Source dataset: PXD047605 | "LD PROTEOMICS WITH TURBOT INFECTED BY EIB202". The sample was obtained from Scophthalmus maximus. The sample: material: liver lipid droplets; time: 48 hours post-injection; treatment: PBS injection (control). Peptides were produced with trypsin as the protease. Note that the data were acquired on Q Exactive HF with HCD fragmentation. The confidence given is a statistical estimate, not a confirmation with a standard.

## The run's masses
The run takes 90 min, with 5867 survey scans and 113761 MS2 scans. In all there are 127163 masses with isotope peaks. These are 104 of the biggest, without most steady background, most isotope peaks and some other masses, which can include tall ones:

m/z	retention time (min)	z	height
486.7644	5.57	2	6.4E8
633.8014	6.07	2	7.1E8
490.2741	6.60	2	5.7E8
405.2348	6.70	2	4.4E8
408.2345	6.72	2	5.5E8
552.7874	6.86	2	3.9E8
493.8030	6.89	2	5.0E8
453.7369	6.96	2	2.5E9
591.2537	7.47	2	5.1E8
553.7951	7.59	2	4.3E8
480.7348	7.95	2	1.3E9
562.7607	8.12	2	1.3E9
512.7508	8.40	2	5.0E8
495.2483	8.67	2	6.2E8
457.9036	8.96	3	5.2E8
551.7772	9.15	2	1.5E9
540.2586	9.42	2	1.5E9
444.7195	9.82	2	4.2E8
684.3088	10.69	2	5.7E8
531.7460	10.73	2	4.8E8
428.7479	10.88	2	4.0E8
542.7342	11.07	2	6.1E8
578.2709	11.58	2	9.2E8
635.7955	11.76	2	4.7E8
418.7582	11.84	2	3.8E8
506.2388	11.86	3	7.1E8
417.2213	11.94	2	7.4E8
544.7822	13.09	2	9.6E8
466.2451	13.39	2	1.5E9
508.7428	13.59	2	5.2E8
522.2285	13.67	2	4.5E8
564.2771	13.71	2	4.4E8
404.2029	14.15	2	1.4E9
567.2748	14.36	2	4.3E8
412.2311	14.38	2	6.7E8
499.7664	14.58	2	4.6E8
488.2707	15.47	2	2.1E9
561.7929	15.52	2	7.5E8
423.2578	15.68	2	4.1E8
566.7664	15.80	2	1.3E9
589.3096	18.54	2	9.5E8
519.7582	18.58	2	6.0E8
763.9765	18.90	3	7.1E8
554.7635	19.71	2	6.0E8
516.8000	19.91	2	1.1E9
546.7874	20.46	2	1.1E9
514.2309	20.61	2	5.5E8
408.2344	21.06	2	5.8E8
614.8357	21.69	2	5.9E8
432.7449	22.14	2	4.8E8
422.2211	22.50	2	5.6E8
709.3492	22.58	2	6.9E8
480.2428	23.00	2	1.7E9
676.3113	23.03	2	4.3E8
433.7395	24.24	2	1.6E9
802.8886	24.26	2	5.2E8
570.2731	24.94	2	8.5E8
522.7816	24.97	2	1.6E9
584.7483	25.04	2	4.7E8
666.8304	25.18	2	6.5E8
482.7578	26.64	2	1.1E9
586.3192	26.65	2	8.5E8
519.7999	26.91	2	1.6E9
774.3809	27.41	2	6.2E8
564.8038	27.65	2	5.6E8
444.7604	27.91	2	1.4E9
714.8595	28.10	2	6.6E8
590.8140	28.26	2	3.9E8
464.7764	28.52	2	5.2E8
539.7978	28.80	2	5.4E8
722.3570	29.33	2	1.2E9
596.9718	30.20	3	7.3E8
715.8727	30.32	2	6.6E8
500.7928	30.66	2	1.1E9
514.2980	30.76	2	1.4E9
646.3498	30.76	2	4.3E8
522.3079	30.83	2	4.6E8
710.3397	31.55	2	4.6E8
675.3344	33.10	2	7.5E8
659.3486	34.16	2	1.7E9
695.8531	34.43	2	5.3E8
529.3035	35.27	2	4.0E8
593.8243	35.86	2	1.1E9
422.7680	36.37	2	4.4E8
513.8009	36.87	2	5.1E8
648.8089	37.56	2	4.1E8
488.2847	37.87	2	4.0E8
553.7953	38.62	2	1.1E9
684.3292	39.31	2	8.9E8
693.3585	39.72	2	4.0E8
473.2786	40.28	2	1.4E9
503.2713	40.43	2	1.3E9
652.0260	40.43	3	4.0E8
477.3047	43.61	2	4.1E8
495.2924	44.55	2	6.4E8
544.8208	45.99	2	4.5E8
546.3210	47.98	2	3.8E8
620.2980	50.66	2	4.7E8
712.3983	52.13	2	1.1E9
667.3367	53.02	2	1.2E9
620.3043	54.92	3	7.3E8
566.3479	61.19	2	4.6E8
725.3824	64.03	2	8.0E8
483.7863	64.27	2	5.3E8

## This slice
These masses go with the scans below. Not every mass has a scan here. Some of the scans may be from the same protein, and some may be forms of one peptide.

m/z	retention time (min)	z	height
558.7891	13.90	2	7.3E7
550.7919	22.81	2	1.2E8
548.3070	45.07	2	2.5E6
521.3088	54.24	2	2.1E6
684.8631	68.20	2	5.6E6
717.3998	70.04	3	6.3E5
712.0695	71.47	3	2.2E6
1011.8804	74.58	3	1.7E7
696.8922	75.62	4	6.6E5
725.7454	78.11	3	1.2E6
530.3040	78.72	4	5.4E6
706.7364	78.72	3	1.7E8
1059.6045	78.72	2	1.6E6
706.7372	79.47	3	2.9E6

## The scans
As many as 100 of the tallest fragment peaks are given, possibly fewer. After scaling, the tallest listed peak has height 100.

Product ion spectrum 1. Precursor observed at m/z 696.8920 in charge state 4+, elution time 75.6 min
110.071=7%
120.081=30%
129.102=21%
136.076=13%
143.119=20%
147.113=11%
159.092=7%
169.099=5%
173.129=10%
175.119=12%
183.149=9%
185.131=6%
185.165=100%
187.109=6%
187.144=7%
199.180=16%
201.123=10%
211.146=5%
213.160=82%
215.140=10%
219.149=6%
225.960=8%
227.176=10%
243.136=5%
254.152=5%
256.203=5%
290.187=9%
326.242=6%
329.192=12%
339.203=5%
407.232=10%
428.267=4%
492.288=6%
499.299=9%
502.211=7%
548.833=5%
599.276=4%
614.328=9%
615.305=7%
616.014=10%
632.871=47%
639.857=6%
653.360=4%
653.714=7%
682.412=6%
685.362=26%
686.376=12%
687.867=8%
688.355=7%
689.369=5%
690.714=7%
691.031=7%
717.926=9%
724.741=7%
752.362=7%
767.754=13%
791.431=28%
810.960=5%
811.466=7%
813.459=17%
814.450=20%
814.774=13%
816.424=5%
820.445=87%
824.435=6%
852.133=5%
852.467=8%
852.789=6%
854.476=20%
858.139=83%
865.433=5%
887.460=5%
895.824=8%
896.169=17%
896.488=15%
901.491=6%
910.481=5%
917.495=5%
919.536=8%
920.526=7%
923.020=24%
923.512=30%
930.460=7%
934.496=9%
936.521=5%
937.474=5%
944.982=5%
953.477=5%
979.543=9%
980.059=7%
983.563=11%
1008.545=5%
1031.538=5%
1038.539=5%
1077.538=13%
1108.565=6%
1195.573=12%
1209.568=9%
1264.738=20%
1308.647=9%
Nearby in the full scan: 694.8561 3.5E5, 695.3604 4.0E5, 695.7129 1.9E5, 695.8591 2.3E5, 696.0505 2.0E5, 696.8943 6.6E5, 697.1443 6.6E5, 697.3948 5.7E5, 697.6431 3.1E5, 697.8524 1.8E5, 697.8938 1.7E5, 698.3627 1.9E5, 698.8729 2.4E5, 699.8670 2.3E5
Rank 1: VLISAEDVLHSWAVPALGIKADAVPGR
Confidence in the match: almost certain, 99%
Assignments: Imm-H = 110.071; Imm-W = 159.092; PA internal = 169.099; IS-28 internal = 173.129; y1 = 175.119; AL internal = 185.131; a2 = 185.165; LI-28 internal = 199.180; IS internal = 201.123; b2 = 213.160; LI internal = 227.176; VPG internal = 254.152; b3 = 326.242; y3 = 329.192; AVPA internal = 339.203; y8^2 = 407.232; y4 = 428.267; y10^2 = 492.288; y5 = 499.299; y11^2 = 548.833; y6 = 614.328; y13^2 = 632.871; y19^3 = 653.360; y14^2 = 682.412; y7 = 685.362; y15^2 = 717.926; y21^3 = 724.741; y22^3 = 767.754; y23^3 = 791.431; y16^2 = 810.960; y16^2 isotope = 811.466; y8 = 813.459; y24^3 = 820.445; y17^2 = 854.476; y25^3 = 858.139; y26^3 = 895.824; b17^2 = 901.491; y18^2 = 923.020; y19^2 = 979.543; y10 = 983.563; y13 = 1264.738

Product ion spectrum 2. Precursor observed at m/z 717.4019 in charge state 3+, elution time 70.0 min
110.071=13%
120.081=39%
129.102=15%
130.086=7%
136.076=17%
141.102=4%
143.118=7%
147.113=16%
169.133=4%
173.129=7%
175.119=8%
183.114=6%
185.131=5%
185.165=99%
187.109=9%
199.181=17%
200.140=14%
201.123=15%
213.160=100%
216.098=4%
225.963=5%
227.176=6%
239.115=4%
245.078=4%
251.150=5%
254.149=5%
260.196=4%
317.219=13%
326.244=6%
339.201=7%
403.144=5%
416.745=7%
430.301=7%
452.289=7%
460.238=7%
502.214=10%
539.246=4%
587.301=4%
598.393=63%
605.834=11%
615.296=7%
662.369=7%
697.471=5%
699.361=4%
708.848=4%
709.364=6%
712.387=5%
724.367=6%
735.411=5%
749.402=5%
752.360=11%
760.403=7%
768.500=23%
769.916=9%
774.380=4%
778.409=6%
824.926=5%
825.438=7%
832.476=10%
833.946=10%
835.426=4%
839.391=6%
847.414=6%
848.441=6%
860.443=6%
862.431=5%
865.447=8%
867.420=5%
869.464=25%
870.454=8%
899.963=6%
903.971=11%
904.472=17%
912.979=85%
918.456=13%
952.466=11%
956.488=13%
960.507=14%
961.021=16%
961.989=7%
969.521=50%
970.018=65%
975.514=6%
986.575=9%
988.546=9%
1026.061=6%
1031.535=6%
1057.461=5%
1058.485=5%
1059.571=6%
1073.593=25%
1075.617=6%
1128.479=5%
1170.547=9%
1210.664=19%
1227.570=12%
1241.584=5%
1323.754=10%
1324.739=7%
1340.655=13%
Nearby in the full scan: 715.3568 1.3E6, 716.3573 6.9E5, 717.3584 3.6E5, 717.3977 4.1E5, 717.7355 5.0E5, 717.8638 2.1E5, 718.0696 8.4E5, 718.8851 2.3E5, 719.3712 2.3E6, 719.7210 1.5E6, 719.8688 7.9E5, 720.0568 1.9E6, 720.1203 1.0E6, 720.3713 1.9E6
Compared with scan 1, the neutral mass is about 634.36 Da lighter. Shared peaks include scan 1's b2 and b3. Shifted by that mass, divided by the ion's charge: that scan's y18^2 to 605.834 (y11^2 here), y19^2 to 662.369 (y12^2 here).
Rank 1: VLISAEDVLHSW[+31.9898]AVPALGIK
Confidence in the match: highly likely, 90%
Assignments: Imm-H = 110.071; y1-18 = 129.102; y1-17 = 130.086; y1 = 147.113; IS-28 internal = 173.129; IS-18 internal = 183.114; a2 = 185.165; LI-28 internal = 199.181; IS internal = 201.123; b2 = 213.160; LI internal = 227.176; ED internal = 245.078; LH internal = 251.150; y2 = 260.196; y3 = 317.219; b3 = 326.244; AVPA internal = 339.201; SAED internal = 403.144; y4 = 430.301; PALGI internal = 452.289; y6 = 598.393; y11^2 = 605.834; y12^2 = 662.369; y7 = 697.471; y8 = 768.500; b15^2 = 825.438; y15^2 = 833.946; y16^2 = 869.464; y17-18^2 = 903.971; y17-17^2 = 904.472; y17^2 = 912.979; y18-18^2 = 960.507; y18-17^2 = 961.021; y18^2 = 969.521; y18^2 isotope = 970.018; y9 = 986.575; y19^2 = 1026.061; b10-18 = 1059.571; y10 = 1073.593; y11 = 1210.664; y12 = 1323.754

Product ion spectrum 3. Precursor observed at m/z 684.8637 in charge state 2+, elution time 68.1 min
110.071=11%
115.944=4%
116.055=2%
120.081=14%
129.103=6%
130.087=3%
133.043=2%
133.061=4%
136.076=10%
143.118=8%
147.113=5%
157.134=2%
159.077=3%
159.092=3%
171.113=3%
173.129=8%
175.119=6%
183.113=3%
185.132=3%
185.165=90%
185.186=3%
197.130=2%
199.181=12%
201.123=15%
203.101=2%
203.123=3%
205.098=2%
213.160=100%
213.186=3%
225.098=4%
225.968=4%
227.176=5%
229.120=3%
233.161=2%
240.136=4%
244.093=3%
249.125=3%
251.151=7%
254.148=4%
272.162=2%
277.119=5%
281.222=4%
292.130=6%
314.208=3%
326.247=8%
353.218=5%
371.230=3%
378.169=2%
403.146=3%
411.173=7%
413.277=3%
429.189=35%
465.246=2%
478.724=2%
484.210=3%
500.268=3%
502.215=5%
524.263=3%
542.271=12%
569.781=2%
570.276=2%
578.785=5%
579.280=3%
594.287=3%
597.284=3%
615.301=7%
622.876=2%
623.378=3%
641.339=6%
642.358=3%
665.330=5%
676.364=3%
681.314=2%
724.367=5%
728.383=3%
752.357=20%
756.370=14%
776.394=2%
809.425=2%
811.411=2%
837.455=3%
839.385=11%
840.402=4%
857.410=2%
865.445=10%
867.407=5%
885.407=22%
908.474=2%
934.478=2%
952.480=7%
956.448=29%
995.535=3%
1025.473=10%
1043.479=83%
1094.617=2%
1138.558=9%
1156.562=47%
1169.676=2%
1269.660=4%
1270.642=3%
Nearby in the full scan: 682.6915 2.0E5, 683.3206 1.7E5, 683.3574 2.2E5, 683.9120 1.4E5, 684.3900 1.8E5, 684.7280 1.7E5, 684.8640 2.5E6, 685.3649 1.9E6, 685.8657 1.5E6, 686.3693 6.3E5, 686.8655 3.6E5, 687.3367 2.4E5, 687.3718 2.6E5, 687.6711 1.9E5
Against scan 2, this peptide measures about 781.47 Da lighter. Shared peaks include scan 2's b2 and b3. Shifted by that mass, divided by the ion's charge: scan 2's y9 to 205.098 (y1 here), y10 to 292.130 (y2 here), y11 to 429.189 (y3 here), y12 to 542.271 (y4 here), y16^2 to 478.724 (y8^2 here).
Rank 1: VLISAEDVLHSW
Confidence in the match: almost certain, 99%
Assignments: Imm-H = 110.071; SA internal = 159.077; Imm-W = 159.092; IS-28 internal = 173.129; IS-18 internal = 183.113; a2 = 185.165; LI-28 internal = 199.181; IS internal = 201.123; y1 = 205.098; b2 = 213.160; HS internal = 225.098; LI internal = 227.176; LH internal = 251.151; ISA-18 internal = 254.148; ISA internal = 272.162; y2 = 292.130; LIS internal = 314.208; b3 = 326.247; SAED internal = 403.146; y3-18 = 411.173; b4 = 413.277; y3 = 429.189; DVLH internal = 465.246; y8^2 = 478.724; y4-18 = 524.263; y4 = 542.271; y10-18^2 = 569.781; y10^2 = 578.785; y5 = 641.339; b7 = 728.383; y6 = 756.370; y7-18 = 867.407; y7 = 885.407; y8 = 956.448; y9-18 = 1025.473; y9 = 1043.479; y10-18 = 1138.558; y10 = 1156.562; y11 = 1269.660

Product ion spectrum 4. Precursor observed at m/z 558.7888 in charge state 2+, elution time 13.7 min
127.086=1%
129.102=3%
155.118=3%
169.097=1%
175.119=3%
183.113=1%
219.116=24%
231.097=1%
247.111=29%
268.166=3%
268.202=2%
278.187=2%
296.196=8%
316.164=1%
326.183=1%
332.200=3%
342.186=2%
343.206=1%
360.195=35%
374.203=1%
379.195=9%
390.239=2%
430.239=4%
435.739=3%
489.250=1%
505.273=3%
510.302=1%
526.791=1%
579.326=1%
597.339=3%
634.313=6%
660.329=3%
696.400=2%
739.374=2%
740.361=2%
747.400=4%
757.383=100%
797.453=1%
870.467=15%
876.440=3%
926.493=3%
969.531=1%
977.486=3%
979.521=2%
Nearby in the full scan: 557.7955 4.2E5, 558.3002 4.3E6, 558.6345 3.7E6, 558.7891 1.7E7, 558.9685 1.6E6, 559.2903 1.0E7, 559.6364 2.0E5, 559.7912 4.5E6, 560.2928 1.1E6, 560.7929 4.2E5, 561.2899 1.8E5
Rank 1: M[+15.9949]VIPTESPAR
Confidence in the match: almost certain, 99%
Assignments: PA internal = 169.097; y1 = 175.119; b2-64 = 183.113; a2 = 219.116; TE internal = 231.097; b2 = 247.111; b3-64 = 296.196; y3-17 = 326.183; a3 = 332.200; b3-18 = 342.186; y3 = 343.206; b3 = 360.195; y7^2 = 379.195; y4 = 430.239; y8^2 = 435.739; precursor-64^2 = 526.791; y6 = 660.329; y7-18 = 739.374; y7-17 = 740.361; y7 = 757.383; y8 = 870.467; y9 = 969.531

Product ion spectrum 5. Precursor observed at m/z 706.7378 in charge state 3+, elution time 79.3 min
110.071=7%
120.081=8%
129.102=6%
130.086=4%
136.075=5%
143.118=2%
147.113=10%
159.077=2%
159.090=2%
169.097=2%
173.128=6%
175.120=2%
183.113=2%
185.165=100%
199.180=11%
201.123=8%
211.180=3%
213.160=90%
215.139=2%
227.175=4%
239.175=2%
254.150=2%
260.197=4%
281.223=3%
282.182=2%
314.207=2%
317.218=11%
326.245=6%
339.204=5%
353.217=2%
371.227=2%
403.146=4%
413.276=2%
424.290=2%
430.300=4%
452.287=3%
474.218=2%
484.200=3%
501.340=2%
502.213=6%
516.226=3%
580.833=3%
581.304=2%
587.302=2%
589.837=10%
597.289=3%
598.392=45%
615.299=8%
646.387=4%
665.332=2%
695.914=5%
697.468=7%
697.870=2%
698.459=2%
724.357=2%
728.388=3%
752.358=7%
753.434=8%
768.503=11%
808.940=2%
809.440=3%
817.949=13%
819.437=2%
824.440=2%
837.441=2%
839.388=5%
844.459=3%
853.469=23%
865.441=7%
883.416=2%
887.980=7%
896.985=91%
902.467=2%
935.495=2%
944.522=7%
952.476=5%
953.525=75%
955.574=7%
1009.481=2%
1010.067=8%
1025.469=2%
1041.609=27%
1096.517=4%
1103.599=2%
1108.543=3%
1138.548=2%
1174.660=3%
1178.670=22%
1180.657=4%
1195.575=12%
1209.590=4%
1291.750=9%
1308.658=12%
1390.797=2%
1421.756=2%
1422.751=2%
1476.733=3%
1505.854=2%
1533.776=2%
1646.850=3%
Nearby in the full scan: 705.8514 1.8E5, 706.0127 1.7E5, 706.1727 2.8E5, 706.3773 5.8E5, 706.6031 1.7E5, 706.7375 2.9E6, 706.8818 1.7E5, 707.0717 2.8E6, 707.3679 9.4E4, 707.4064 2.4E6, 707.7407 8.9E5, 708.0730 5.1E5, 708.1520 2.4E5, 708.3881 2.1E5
Against scan 2, this peptide measures about 31.99 Da lighter. Shared peaks include that scan's b3, y1, y2, y3, y4, y6, y7 and y8. Shifted by that mass, divided by the ion's charge: scan 2's b15^2 to 809.440, y10 to 1041.609, y11 to 1178.670, y11^2 to 589.837, y12 to 1291.750.
Rank 1: VLISAEDVLHSWAVPALGIK
Confidence in the match: almost certain, 99%
Assignments: Imm-H = 110.071; y1-18 = 129.102; y1-17 = 130.086; y1 = 147.113; SA internal = 159.077; Imm-W = 159.090; PA internal = 169.097; IS-28 internal = 173.128; IS-18 internal = 183.113; a2 = 185.165; LI-28 internal = 199.180; IS internal = 201.123; b2 = 213.160; LI internal = 227.175; y2 = 260.197; PAL internal = 282.182; LIS internal = 314.207; y3 = 317.218; b3 = 326.245; AVPA internal = 339.204; SAED internal = 403.146; b4 = 413.276; y4 = 430.300; PALGI internal = 452.287; y5 = 501.340; y11-18^2 = 580.833; y11^2 = 589.837; y6 = 598.392; y13^2 = 695.914; y7 = 697.468; b7 = 728.388; y14^2 = 753.434; y8 = 768.503; y15-18^2 = 808.940; b15^2 = 809.440; y15^2 = 817.949; y16-18^2 = 844.459; y16^2 = 853.469; y17-18^2 = 887.980; y17^2 = 896.985; y18-18^2 = 944.522; y18^2 = 953.525; y19^2 = 1010.067; y10 = 1041.609; y11 = 1178.670; y12 = 1291.750; y14 = 1505.854

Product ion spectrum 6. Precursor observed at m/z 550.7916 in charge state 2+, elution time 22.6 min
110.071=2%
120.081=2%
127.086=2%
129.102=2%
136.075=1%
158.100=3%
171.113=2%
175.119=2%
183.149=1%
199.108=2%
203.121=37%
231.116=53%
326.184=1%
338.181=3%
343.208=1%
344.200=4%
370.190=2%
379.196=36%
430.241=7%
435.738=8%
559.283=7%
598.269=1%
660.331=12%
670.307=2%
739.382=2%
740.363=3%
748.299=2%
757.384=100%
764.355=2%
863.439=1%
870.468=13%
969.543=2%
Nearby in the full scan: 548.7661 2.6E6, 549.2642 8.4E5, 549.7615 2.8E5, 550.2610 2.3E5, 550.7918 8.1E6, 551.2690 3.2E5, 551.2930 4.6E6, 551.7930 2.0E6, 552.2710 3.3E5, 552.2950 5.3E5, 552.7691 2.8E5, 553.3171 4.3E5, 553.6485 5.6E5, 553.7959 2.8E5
Relative to scan 4, the neutral mass is about 15.99 Da lighter. The peaks in common include that scan's y3, y4, y6, y7, y7^2, y8, y8^2 and y9. Moved by the same mass: that scan's b2 to 231.116, b3 to 344.200.
Rank 1: MVIPTESPAR
Confidence in the match: almost certain, 99%
Assignments: PT-28 internal = 171.113; y1 = 175.119; PT internal = 199.108; a2 = 203.121; b2 = 231.116; y3 = 343.208; b3 = 344.200; y7-18^2 = 370.190; y7^2 = 379.196; y4 = 430.241; y8^2 = 435.738; y5 = 559.283; y6 = 660.331; b7-18 = 740.363; y7 = 757.384; y8 = 870.468; y9 = 969.543

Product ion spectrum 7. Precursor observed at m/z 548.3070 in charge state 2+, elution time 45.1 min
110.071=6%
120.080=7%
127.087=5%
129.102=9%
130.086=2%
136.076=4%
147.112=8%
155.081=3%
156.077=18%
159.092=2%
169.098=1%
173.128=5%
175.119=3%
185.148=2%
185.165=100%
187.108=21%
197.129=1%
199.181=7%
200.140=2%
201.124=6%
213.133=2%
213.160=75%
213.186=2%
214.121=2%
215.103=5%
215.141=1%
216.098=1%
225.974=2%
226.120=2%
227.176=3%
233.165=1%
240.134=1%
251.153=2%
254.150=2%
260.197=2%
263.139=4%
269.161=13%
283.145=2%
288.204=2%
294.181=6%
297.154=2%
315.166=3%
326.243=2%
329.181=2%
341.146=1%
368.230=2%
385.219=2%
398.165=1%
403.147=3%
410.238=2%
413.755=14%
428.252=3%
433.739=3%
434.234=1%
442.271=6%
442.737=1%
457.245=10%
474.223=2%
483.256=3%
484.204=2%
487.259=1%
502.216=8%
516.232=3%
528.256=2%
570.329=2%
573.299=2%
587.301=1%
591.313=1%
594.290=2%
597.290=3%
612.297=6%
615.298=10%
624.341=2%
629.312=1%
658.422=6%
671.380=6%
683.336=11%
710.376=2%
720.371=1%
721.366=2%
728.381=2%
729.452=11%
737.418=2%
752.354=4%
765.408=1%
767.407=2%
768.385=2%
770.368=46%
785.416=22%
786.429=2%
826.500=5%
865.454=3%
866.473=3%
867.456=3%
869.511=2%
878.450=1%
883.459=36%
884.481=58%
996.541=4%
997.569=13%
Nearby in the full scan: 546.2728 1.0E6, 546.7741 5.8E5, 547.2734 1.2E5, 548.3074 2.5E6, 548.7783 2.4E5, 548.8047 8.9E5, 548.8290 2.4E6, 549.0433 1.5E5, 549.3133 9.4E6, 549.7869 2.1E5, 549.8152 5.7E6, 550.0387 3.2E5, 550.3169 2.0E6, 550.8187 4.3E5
Compared with scan 3, the neutral mass is about 273.11 Da lighter. Shared peaks include that scan's b2, b3 and b7. Shifted by that mass: scan 3's y3 to 156.077 (y1 here), y4 to 269.161 (y2 here), y5 to 368.230 (y3 here), y6 to 483.256 (y4 here), y7 to 612.297 (y5 here).
Rank 1: VLISAEDVLH
Confidence in the match: almost certain, 99%
Assignments: Imm-H = 110.071; y1 = 156.077; IS-28 internal = 173.128; a2 = 185.165; DV-28 internal = 187.108; LI-28 internal = 199.181; IS internal = 201.124; b2 = 213.160; DV internal = 215.103; LI internal = 227.176; y2 = 269.161; b3 = 326.243; y3 = 368.230; SAED internal = 403.147; y4 = 483.256; y5-18 = 594.290; y5 = 612.297; y6 = 683.336; b7-18 = 710.376; b7 = 728.381; y7-18 = 752.354; y7 = 770.368; y8 = 883.459; y9 = 996.541

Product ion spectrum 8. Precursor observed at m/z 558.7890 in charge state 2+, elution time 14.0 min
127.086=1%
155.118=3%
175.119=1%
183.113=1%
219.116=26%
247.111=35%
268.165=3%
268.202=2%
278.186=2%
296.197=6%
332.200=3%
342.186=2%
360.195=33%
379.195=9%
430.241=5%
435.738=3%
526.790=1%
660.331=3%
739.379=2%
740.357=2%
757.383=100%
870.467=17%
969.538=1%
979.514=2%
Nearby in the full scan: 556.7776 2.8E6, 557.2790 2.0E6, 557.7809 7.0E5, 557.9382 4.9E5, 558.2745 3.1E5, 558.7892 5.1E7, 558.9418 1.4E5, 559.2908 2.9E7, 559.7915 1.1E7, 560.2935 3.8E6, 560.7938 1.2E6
Same precursor as scan 4 and at about the same time. The peaks in common include scan 4's y1, y4, y6, y7, y7^2, y8, y8^2 and y9.
Rank 1: M[+15.9949]VIPTESPAR
Confidence in the match: almost certain, 99%
Assignments: y1 = 175.119; b2-64 = 183.113; a2 = 219.116; b2 = 247.111; b3-64 = 296.197; a3 = 332.200; b3-18 = 342.186; b3 = 360.195; y7^2 = 379.195; y4 = 430.241; y8^2 = 435.738; precursor-64^2 = 526.790; y6 = 660.331; y7-18 = 739.379; y7-17 = 740.357; y7 = 757.383; y8 = 870.467; y9 = 969.538

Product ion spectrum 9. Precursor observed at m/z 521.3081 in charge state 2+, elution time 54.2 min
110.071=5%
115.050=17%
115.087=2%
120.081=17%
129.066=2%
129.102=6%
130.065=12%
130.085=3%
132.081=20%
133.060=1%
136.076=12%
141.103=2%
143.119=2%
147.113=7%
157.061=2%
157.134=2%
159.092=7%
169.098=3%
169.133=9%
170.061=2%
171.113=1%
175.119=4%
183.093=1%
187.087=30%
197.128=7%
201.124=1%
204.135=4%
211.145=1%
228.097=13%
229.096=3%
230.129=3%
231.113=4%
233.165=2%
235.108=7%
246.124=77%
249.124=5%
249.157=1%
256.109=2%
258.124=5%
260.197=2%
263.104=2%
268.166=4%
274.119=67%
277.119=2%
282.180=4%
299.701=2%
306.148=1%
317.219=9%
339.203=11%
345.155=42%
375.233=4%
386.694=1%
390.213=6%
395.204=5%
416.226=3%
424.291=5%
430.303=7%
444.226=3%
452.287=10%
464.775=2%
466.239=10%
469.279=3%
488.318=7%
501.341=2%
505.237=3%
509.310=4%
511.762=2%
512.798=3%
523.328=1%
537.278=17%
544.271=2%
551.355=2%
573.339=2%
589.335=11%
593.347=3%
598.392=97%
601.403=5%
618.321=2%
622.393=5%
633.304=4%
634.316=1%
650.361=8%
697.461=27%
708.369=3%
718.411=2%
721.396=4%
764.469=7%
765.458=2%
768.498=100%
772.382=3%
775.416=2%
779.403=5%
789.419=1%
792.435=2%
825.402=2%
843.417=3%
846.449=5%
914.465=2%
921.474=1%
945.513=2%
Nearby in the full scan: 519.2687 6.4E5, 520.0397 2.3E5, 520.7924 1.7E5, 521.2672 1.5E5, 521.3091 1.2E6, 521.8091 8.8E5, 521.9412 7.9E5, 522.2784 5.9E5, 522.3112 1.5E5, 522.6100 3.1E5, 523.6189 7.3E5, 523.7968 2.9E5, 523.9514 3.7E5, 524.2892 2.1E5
Against scan 5, the neutral mass is about 1076.59 Da lighter. The peaks in common include scan 5's y1, y2, y3, y4, y5, y6, y7 and y8.
Rank 1: SWAVPALGIK
Confidence in the match: almost certain, 99%
Assignments: y1-18 = 129.102; y1-17 = 130.085; PA-28 internal = 141.103; AV-28 internal = 143.119; y1 = 147.113; Imm-W = 159.092; PA internal = 169.098; VP-28 internal = 169.133; AV internal = 171.113; VP internal = 197.128; WA-28 internal = 230.129; a2 = 246.124; b2-18 = 256.109; WA internal = 258.124; y2 = 260.197; AVP internal = 268.166; b2 = 274.119; PAL internal = 282.180; y6^2 = 299.701; y3 = 317.219; AVPA internal = 339.203; b3 = 345.155; y4 = 430.303; b4 = 444.226; PALGI internal = 452.287; y9-17^2 = 469.279; y5 = 501.341; precursor-17^2 = 512.798; y6 = 598.392; y7 = 697.461; y8 = 768.498

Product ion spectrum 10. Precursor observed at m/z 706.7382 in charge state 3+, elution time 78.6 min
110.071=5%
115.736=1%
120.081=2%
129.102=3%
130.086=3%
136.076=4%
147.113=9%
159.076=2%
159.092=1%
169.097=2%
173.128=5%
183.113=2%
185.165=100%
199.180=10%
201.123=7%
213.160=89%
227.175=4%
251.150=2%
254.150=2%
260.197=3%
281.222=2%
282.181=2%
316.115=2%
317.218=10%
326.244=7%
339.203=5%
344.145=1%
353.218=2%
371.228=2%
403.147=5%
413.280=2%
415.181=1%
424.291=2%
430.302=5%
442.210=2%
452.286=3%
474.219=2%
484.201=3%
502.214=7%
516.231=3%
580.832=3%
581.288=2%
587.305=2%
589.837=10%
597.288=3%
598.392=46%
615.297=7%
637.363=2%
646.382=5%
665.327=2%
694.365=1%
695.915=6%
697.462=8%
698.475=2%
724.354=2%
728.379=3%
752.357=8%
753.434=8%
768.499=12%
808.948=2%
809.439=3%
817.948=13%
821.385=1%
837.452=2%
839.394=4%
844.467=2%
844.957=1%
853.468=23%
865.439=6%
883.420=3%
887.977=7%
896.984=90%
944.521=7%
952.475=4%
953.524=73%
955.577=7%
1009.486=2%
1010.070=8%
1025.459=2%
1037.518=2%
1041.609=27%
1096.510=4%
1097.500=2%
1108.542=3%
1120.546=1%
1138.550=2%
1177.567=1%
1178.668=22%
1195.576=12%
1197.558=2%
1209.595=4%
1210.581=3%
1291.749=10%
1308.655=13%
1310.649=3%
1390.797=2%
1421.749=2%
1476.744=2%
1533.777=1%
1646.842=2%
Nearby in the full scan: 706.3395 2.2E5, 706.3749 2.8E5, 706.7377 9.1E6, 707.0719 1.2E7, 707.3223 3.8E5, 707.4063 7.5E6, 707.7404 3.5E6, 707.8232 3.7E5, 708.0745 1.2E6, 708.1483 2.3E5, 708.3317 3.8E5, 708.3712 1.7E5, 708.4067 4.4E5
The same precursor as scan 5. The peaks in common include that scan's y12, y13^2, y14^2, y15^2, y16^2, y17^2, y18^2 and y19^2.
Rank 1: VLISAEDVLHSWAVPALGIK
Confidence in the match: almost certain, 99%
Assignments: Imm-H = 110.071; y1-18 = 129.102; y1-17 = 130.086; y1 = 147.113; SA internal = 159.076; Imm-W = 159.092; PA internal = 169.097; IS-28 internal = 173.128; IS-18 internal = 183.113; a2 = 185.165; LI-28 internal = 199.180; IS internal = 201.123; b2 = 213.160; LI internal = 227.175; LH internal = 251.150; y2 = 260.197; PAL internal = 282.181; AED internal = 316.115; y3 = 317.218; b3 = 326.244; AVPA internal = 339.203; EDV internal = 344.145; SAED internal = 403.147; b4 = 413.280; AEDV internal = 415.181; y4 = 430.302; PALGI internal = 452.286; y11-18^2 = 580.832; y11^2 = 589.837; y6 = 598.392; y12^2 = 646.382; y13^2 = 695.915; y7 = 697.462; b7 = 728.379; y14^2 = 753.434; y8 = 768.499; y15-18^2 = 808.948; b15^2 = 809.439; y15^2 = 817.948; y16-18^2 = 844.467; b16^2 = 844.957; y16^2 = 853.468; y17-18^2 = 887.977; y17^2 = 896.984; y18-18^2 = 944.521; y18^2 = 953.524; y19^2 = 1010.070; y10 = 1041.609; y11 = 1178.668; y12 = 1291.749; b13 = 1421.749

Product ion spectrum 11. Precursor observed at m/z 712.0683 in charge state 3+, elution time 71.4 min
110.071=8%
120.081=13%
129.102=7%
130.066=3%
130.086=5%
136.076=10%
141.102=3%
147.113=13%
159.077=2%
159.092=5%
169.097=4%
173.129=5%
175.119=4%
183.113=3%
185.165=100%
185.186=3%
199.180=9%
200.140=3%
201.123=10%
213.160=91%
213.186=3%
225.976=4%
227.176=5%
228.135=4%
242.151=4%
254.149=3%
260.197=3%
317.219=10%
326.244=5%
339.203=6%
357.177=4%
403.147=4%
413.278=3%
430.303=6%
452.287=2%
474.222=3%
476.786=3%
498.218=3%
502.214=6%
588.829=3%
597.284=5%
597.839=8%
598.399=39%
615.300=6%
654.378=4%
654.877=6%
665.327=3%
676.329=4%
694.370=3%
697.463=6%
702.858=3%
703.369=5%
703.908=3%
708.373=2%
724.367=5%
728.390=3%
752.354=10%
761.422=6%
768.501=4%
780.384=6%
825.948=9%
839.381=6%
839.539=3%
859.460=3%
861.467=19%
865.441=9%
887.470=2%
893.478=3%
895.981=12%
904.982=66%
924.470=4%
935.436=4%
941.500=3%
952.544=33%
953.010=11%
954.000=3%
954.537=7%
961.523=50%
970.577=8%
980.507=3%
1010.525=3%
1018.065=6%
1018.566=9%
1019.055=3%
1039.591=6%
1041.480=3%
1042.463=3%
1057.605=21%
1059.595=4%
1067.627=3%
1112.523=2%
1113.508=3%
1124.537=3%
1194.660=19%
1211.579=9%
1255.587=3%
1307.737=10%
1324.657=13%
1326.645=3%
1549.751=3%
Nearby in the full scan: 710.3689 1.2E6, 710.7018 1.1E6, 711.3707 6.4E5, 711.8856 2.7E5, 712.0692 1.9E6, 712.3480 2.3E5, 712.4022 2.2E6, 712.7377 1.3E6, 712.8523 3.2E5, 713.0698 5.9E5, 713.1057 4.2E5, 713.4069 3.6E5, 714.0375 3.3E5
Relative to scan 10, this peptide measures about 15.99 Da heavier. Recurring here: scan 10's b7, y1, y2, y3, y4, y6, y7 and y8. Moved by the same mass, divided by the ion's charge: scan 10's y10 to 1057.605, y11 to 1194.660, y11^2 to 597.839, y12 to 1307.737, y12^2 to 654.378.
Rank 1: VLISAEDVLHSW[+15.9949]AVPALGIK
Confidence in the match: highly likely, 90%
Assignments: Imm-H = 110.071; y1-18 = 129.102; y1-17 = 130.086; PA-28 internal = 141.102; y1 = 147.113; SA internal = 159.077; Imm-W = 159.092; PA internal = 169.097; IS-28 internal = 173.129; IS-18 internal = 183.113; a2 = 185.165; LI-28 internal = 199.180; IS internal = 201.123; b2 = 213.160; LI internal = 227.176; ALG internal = 242.151; y2 = 260.197; y3 = 317.219; b3 = 326.244; AVPA internal = 339.203; SAED internal = 403.147; b4 = 413.278; y4 = 430.303; PALGI internal = 452.287; y11-18^2 = 588.829; y11^2 = 597.839; y6 = 598.399; y12^2 = 654.378; y12^2 isotope = 654.877; y7 = 697.463; y13^2 = 703.908; b7 = 728.390; y14^2 = 761.422; y8 = 768.501; y15^2 = 825.948; y16^2 = 861.467; y17-18^2 = 895.981; y17^2 = 904.982; y18-17^2 = 953.010; y18^2 = 961.523; y9 = 970.577; y19^2 = 1018.065; y19^2 isotope = 1018.566; y10-18 = 1039.591; y10 = 1057.605; b10-18 = 1059.595; y11 = 1194.660; y12 = 1307.737

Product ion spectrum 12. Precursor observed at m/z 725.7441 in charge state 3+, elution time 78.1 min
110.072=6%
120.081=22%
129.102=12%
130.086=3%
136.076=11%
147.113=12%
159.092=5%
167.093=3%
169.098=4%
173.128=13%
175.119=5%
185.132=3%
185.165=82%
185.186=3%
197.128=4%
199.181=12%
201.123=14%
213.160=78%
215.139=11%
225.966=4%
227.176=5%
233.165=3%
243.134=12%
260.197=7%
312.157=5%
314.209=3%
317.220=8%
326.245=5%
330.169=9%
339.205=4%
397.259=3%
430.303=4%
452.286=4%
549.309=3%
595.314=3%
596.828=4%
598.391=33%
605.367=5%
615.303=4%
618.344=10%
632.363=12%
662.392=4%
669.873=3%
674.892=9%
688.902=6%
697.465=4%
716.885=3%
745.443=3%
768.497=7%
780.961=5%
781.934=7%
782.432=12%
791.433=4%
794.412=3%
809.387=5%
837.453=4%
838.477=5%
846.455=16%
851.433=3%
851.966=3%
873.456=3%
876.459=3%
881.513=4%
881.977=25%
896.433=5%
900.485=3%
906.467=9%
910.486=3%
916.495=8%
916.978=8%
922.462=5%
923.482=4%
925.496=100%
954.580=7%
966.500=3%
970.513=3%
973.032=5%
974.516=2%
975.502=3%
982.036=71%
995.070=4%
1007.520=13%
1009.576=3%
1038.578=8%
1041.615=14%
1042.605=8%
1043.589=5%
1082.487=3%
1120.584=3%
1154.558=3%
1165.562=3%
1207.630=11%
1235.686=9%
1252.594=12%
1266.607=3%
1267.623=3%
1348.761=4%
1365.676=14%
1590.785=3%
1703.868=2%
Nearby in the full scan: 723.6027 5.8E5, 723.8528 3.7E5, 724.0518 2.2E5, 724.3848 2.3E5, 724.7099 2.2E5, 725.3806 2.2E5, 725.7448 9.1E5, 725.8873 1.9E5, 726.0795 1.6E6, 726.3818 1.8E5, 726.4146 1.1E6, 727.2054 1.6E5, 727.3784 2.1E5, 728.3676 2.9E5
Compared with scan 10, this peptide measures about 57.02 Da heavier. The peaks in common include scan 10's y1, y2, y3, y4, y6, y7, y8 and y10. Moved by the same mass, divided by the ion's charge: scan 10's b16^2 to 873.456, y11 to 1235.686, y11^2 to 618.344, y12 to 1348.761, y12^2 to 674.892.
Rank 1: VLISAEDVLH[+57.0215]SWAVPALGIK
Confidence in the match: highly likely, 90%
Assignments: Imm-H = 110.072; y1-18 = 129.102; y1-17 = 130.086; y1 = 147.113; Imm-W = 159.092; PA internal = 169.098; IS-28 internal = 173.128; a2 = 185.165; VP internal = 197.128; LI-28 internal = 199.181; IS internal = 201.123; b2 = 213.160; LI internal = 227.176; y2 = 260.197; LIS internal = 314.209; y3 = 317.220; b3 = 326.245; AVPA internal = 339.205; y4 = 430.303; PALGI internal = 452.286; y6 = 598.391; y11^2 = 618.344; y12^2 = 674.892; y7 = 697.465; y8 = 768.497; y14^2 = 781.934; y14^2 isotope = 782.432; y15-18^2 = 837.453; y15^2 = 846.455; b16^2 = 873.456; y16^2 = 881.977; y17-18^2 = 916.495; y17-17^2 = 916.978; y17^2 = 925.496; y9 = 954.580; y18-18^2 = 973.032; y18^2 = 982.036; y19^2 = 1038.578; y10 = 1041.615; y11 = 1235.686; y12 = 1348.761

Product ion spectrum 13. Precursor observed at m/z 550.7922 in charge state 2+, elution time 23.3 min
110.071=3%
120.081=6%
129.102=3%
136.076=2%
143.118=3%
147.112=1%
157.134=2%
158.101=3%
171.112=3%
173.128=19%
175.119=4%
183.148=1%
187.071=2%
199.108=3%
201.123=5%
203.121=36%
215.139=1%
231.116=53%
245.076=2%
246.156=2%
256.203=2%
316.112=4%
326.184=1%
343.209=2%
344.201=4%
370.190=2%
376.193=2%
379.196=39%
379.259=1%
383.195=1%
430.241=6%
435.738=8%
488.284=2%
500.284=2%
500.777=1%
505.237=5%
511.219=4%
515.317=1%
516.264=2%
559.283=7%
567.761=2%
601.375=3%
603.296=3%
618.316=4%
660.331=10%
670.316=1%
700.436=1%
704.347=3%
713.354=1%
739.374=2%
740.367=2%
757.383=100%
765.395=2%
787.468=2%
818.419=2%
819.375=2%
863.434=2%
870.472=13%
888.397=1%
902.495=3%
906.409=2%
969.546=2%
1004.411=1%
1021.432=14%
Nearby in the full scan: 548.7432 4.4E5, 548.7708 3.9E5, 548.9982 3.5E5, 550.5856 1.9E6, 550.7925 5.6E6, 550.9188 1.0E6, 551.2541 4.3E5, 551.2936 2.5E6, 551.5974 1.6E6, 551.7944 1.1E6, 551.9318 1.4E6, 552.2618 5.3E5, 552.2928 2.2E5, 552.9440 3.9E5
Same precursor as scan 6. Recurring here: scan 6's y4, y5, y6, y7, y7^2, y8, y8^2 and y9.
Rank 1: MVIPTESPAR
Confidence in the match: almost certain, 99%
Assignments: PT-28 internal = 171.112; y1 = 175.119; PT internal = 199.108; a2 = 203.121; b2 = 231.116; y2 = 246.156; y3 = 343.209; b3 = 344.201; y7-18^2 = 370.190; y7^2 = 379.196; y4 = 430.241; y8^2 = 435.738; y5 = 559.283; y6 = 660.331; y7-18 = 739.374; b7-18 = 740.367; y7 = 757.383; y8 = 870.472; y9 = 969.546

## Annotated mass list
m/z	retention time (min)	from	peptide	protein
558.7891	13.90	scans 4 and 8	M[+15.9949]VIPTESPAR	COII
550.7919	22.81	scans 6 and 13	MVIPTESPAR	COII
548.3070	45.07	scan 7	VLISAEDVLH	COII
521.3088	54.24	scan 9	SWAVPALGIK	COII
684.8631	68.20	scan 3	VLISAEDVLHSW	COII
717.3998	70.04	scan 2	VLISAEDVLHSW[+31.9898]AVPALGIK	COII
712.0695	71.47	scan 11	VLISAEDVLHSW[+15.9949]AVPALGIK	COII
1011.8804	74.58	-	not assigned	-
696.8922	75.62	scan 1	VLISAEDVLHSWAVPALGIKADAVPGR	COII
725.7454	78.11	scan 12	VLISAEDVLH[+57.0215]SWAVPALGIK	COII
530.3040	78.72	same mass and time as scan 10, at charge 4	VLISAEDVLHSWAVPALGIK	COII
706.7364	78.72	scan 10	VLISAEDVLHSWAVPALGIK	COII
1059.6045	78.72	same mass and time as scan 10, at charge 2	VLISAEDVLHSWAVPALGIK	COII
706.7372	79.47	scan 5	VLISAEDVLHSWAVPALGIK	COII

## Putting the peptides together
- Scans 1, 2, 3, 4, 5, 6, 7, 8, 9, 10, 11, 12 and 13: 6 peptides of Cytochrome c oxidase subunit 2 (COII, C7S7A9). These scans cover residues 142-178 of its 230 residues.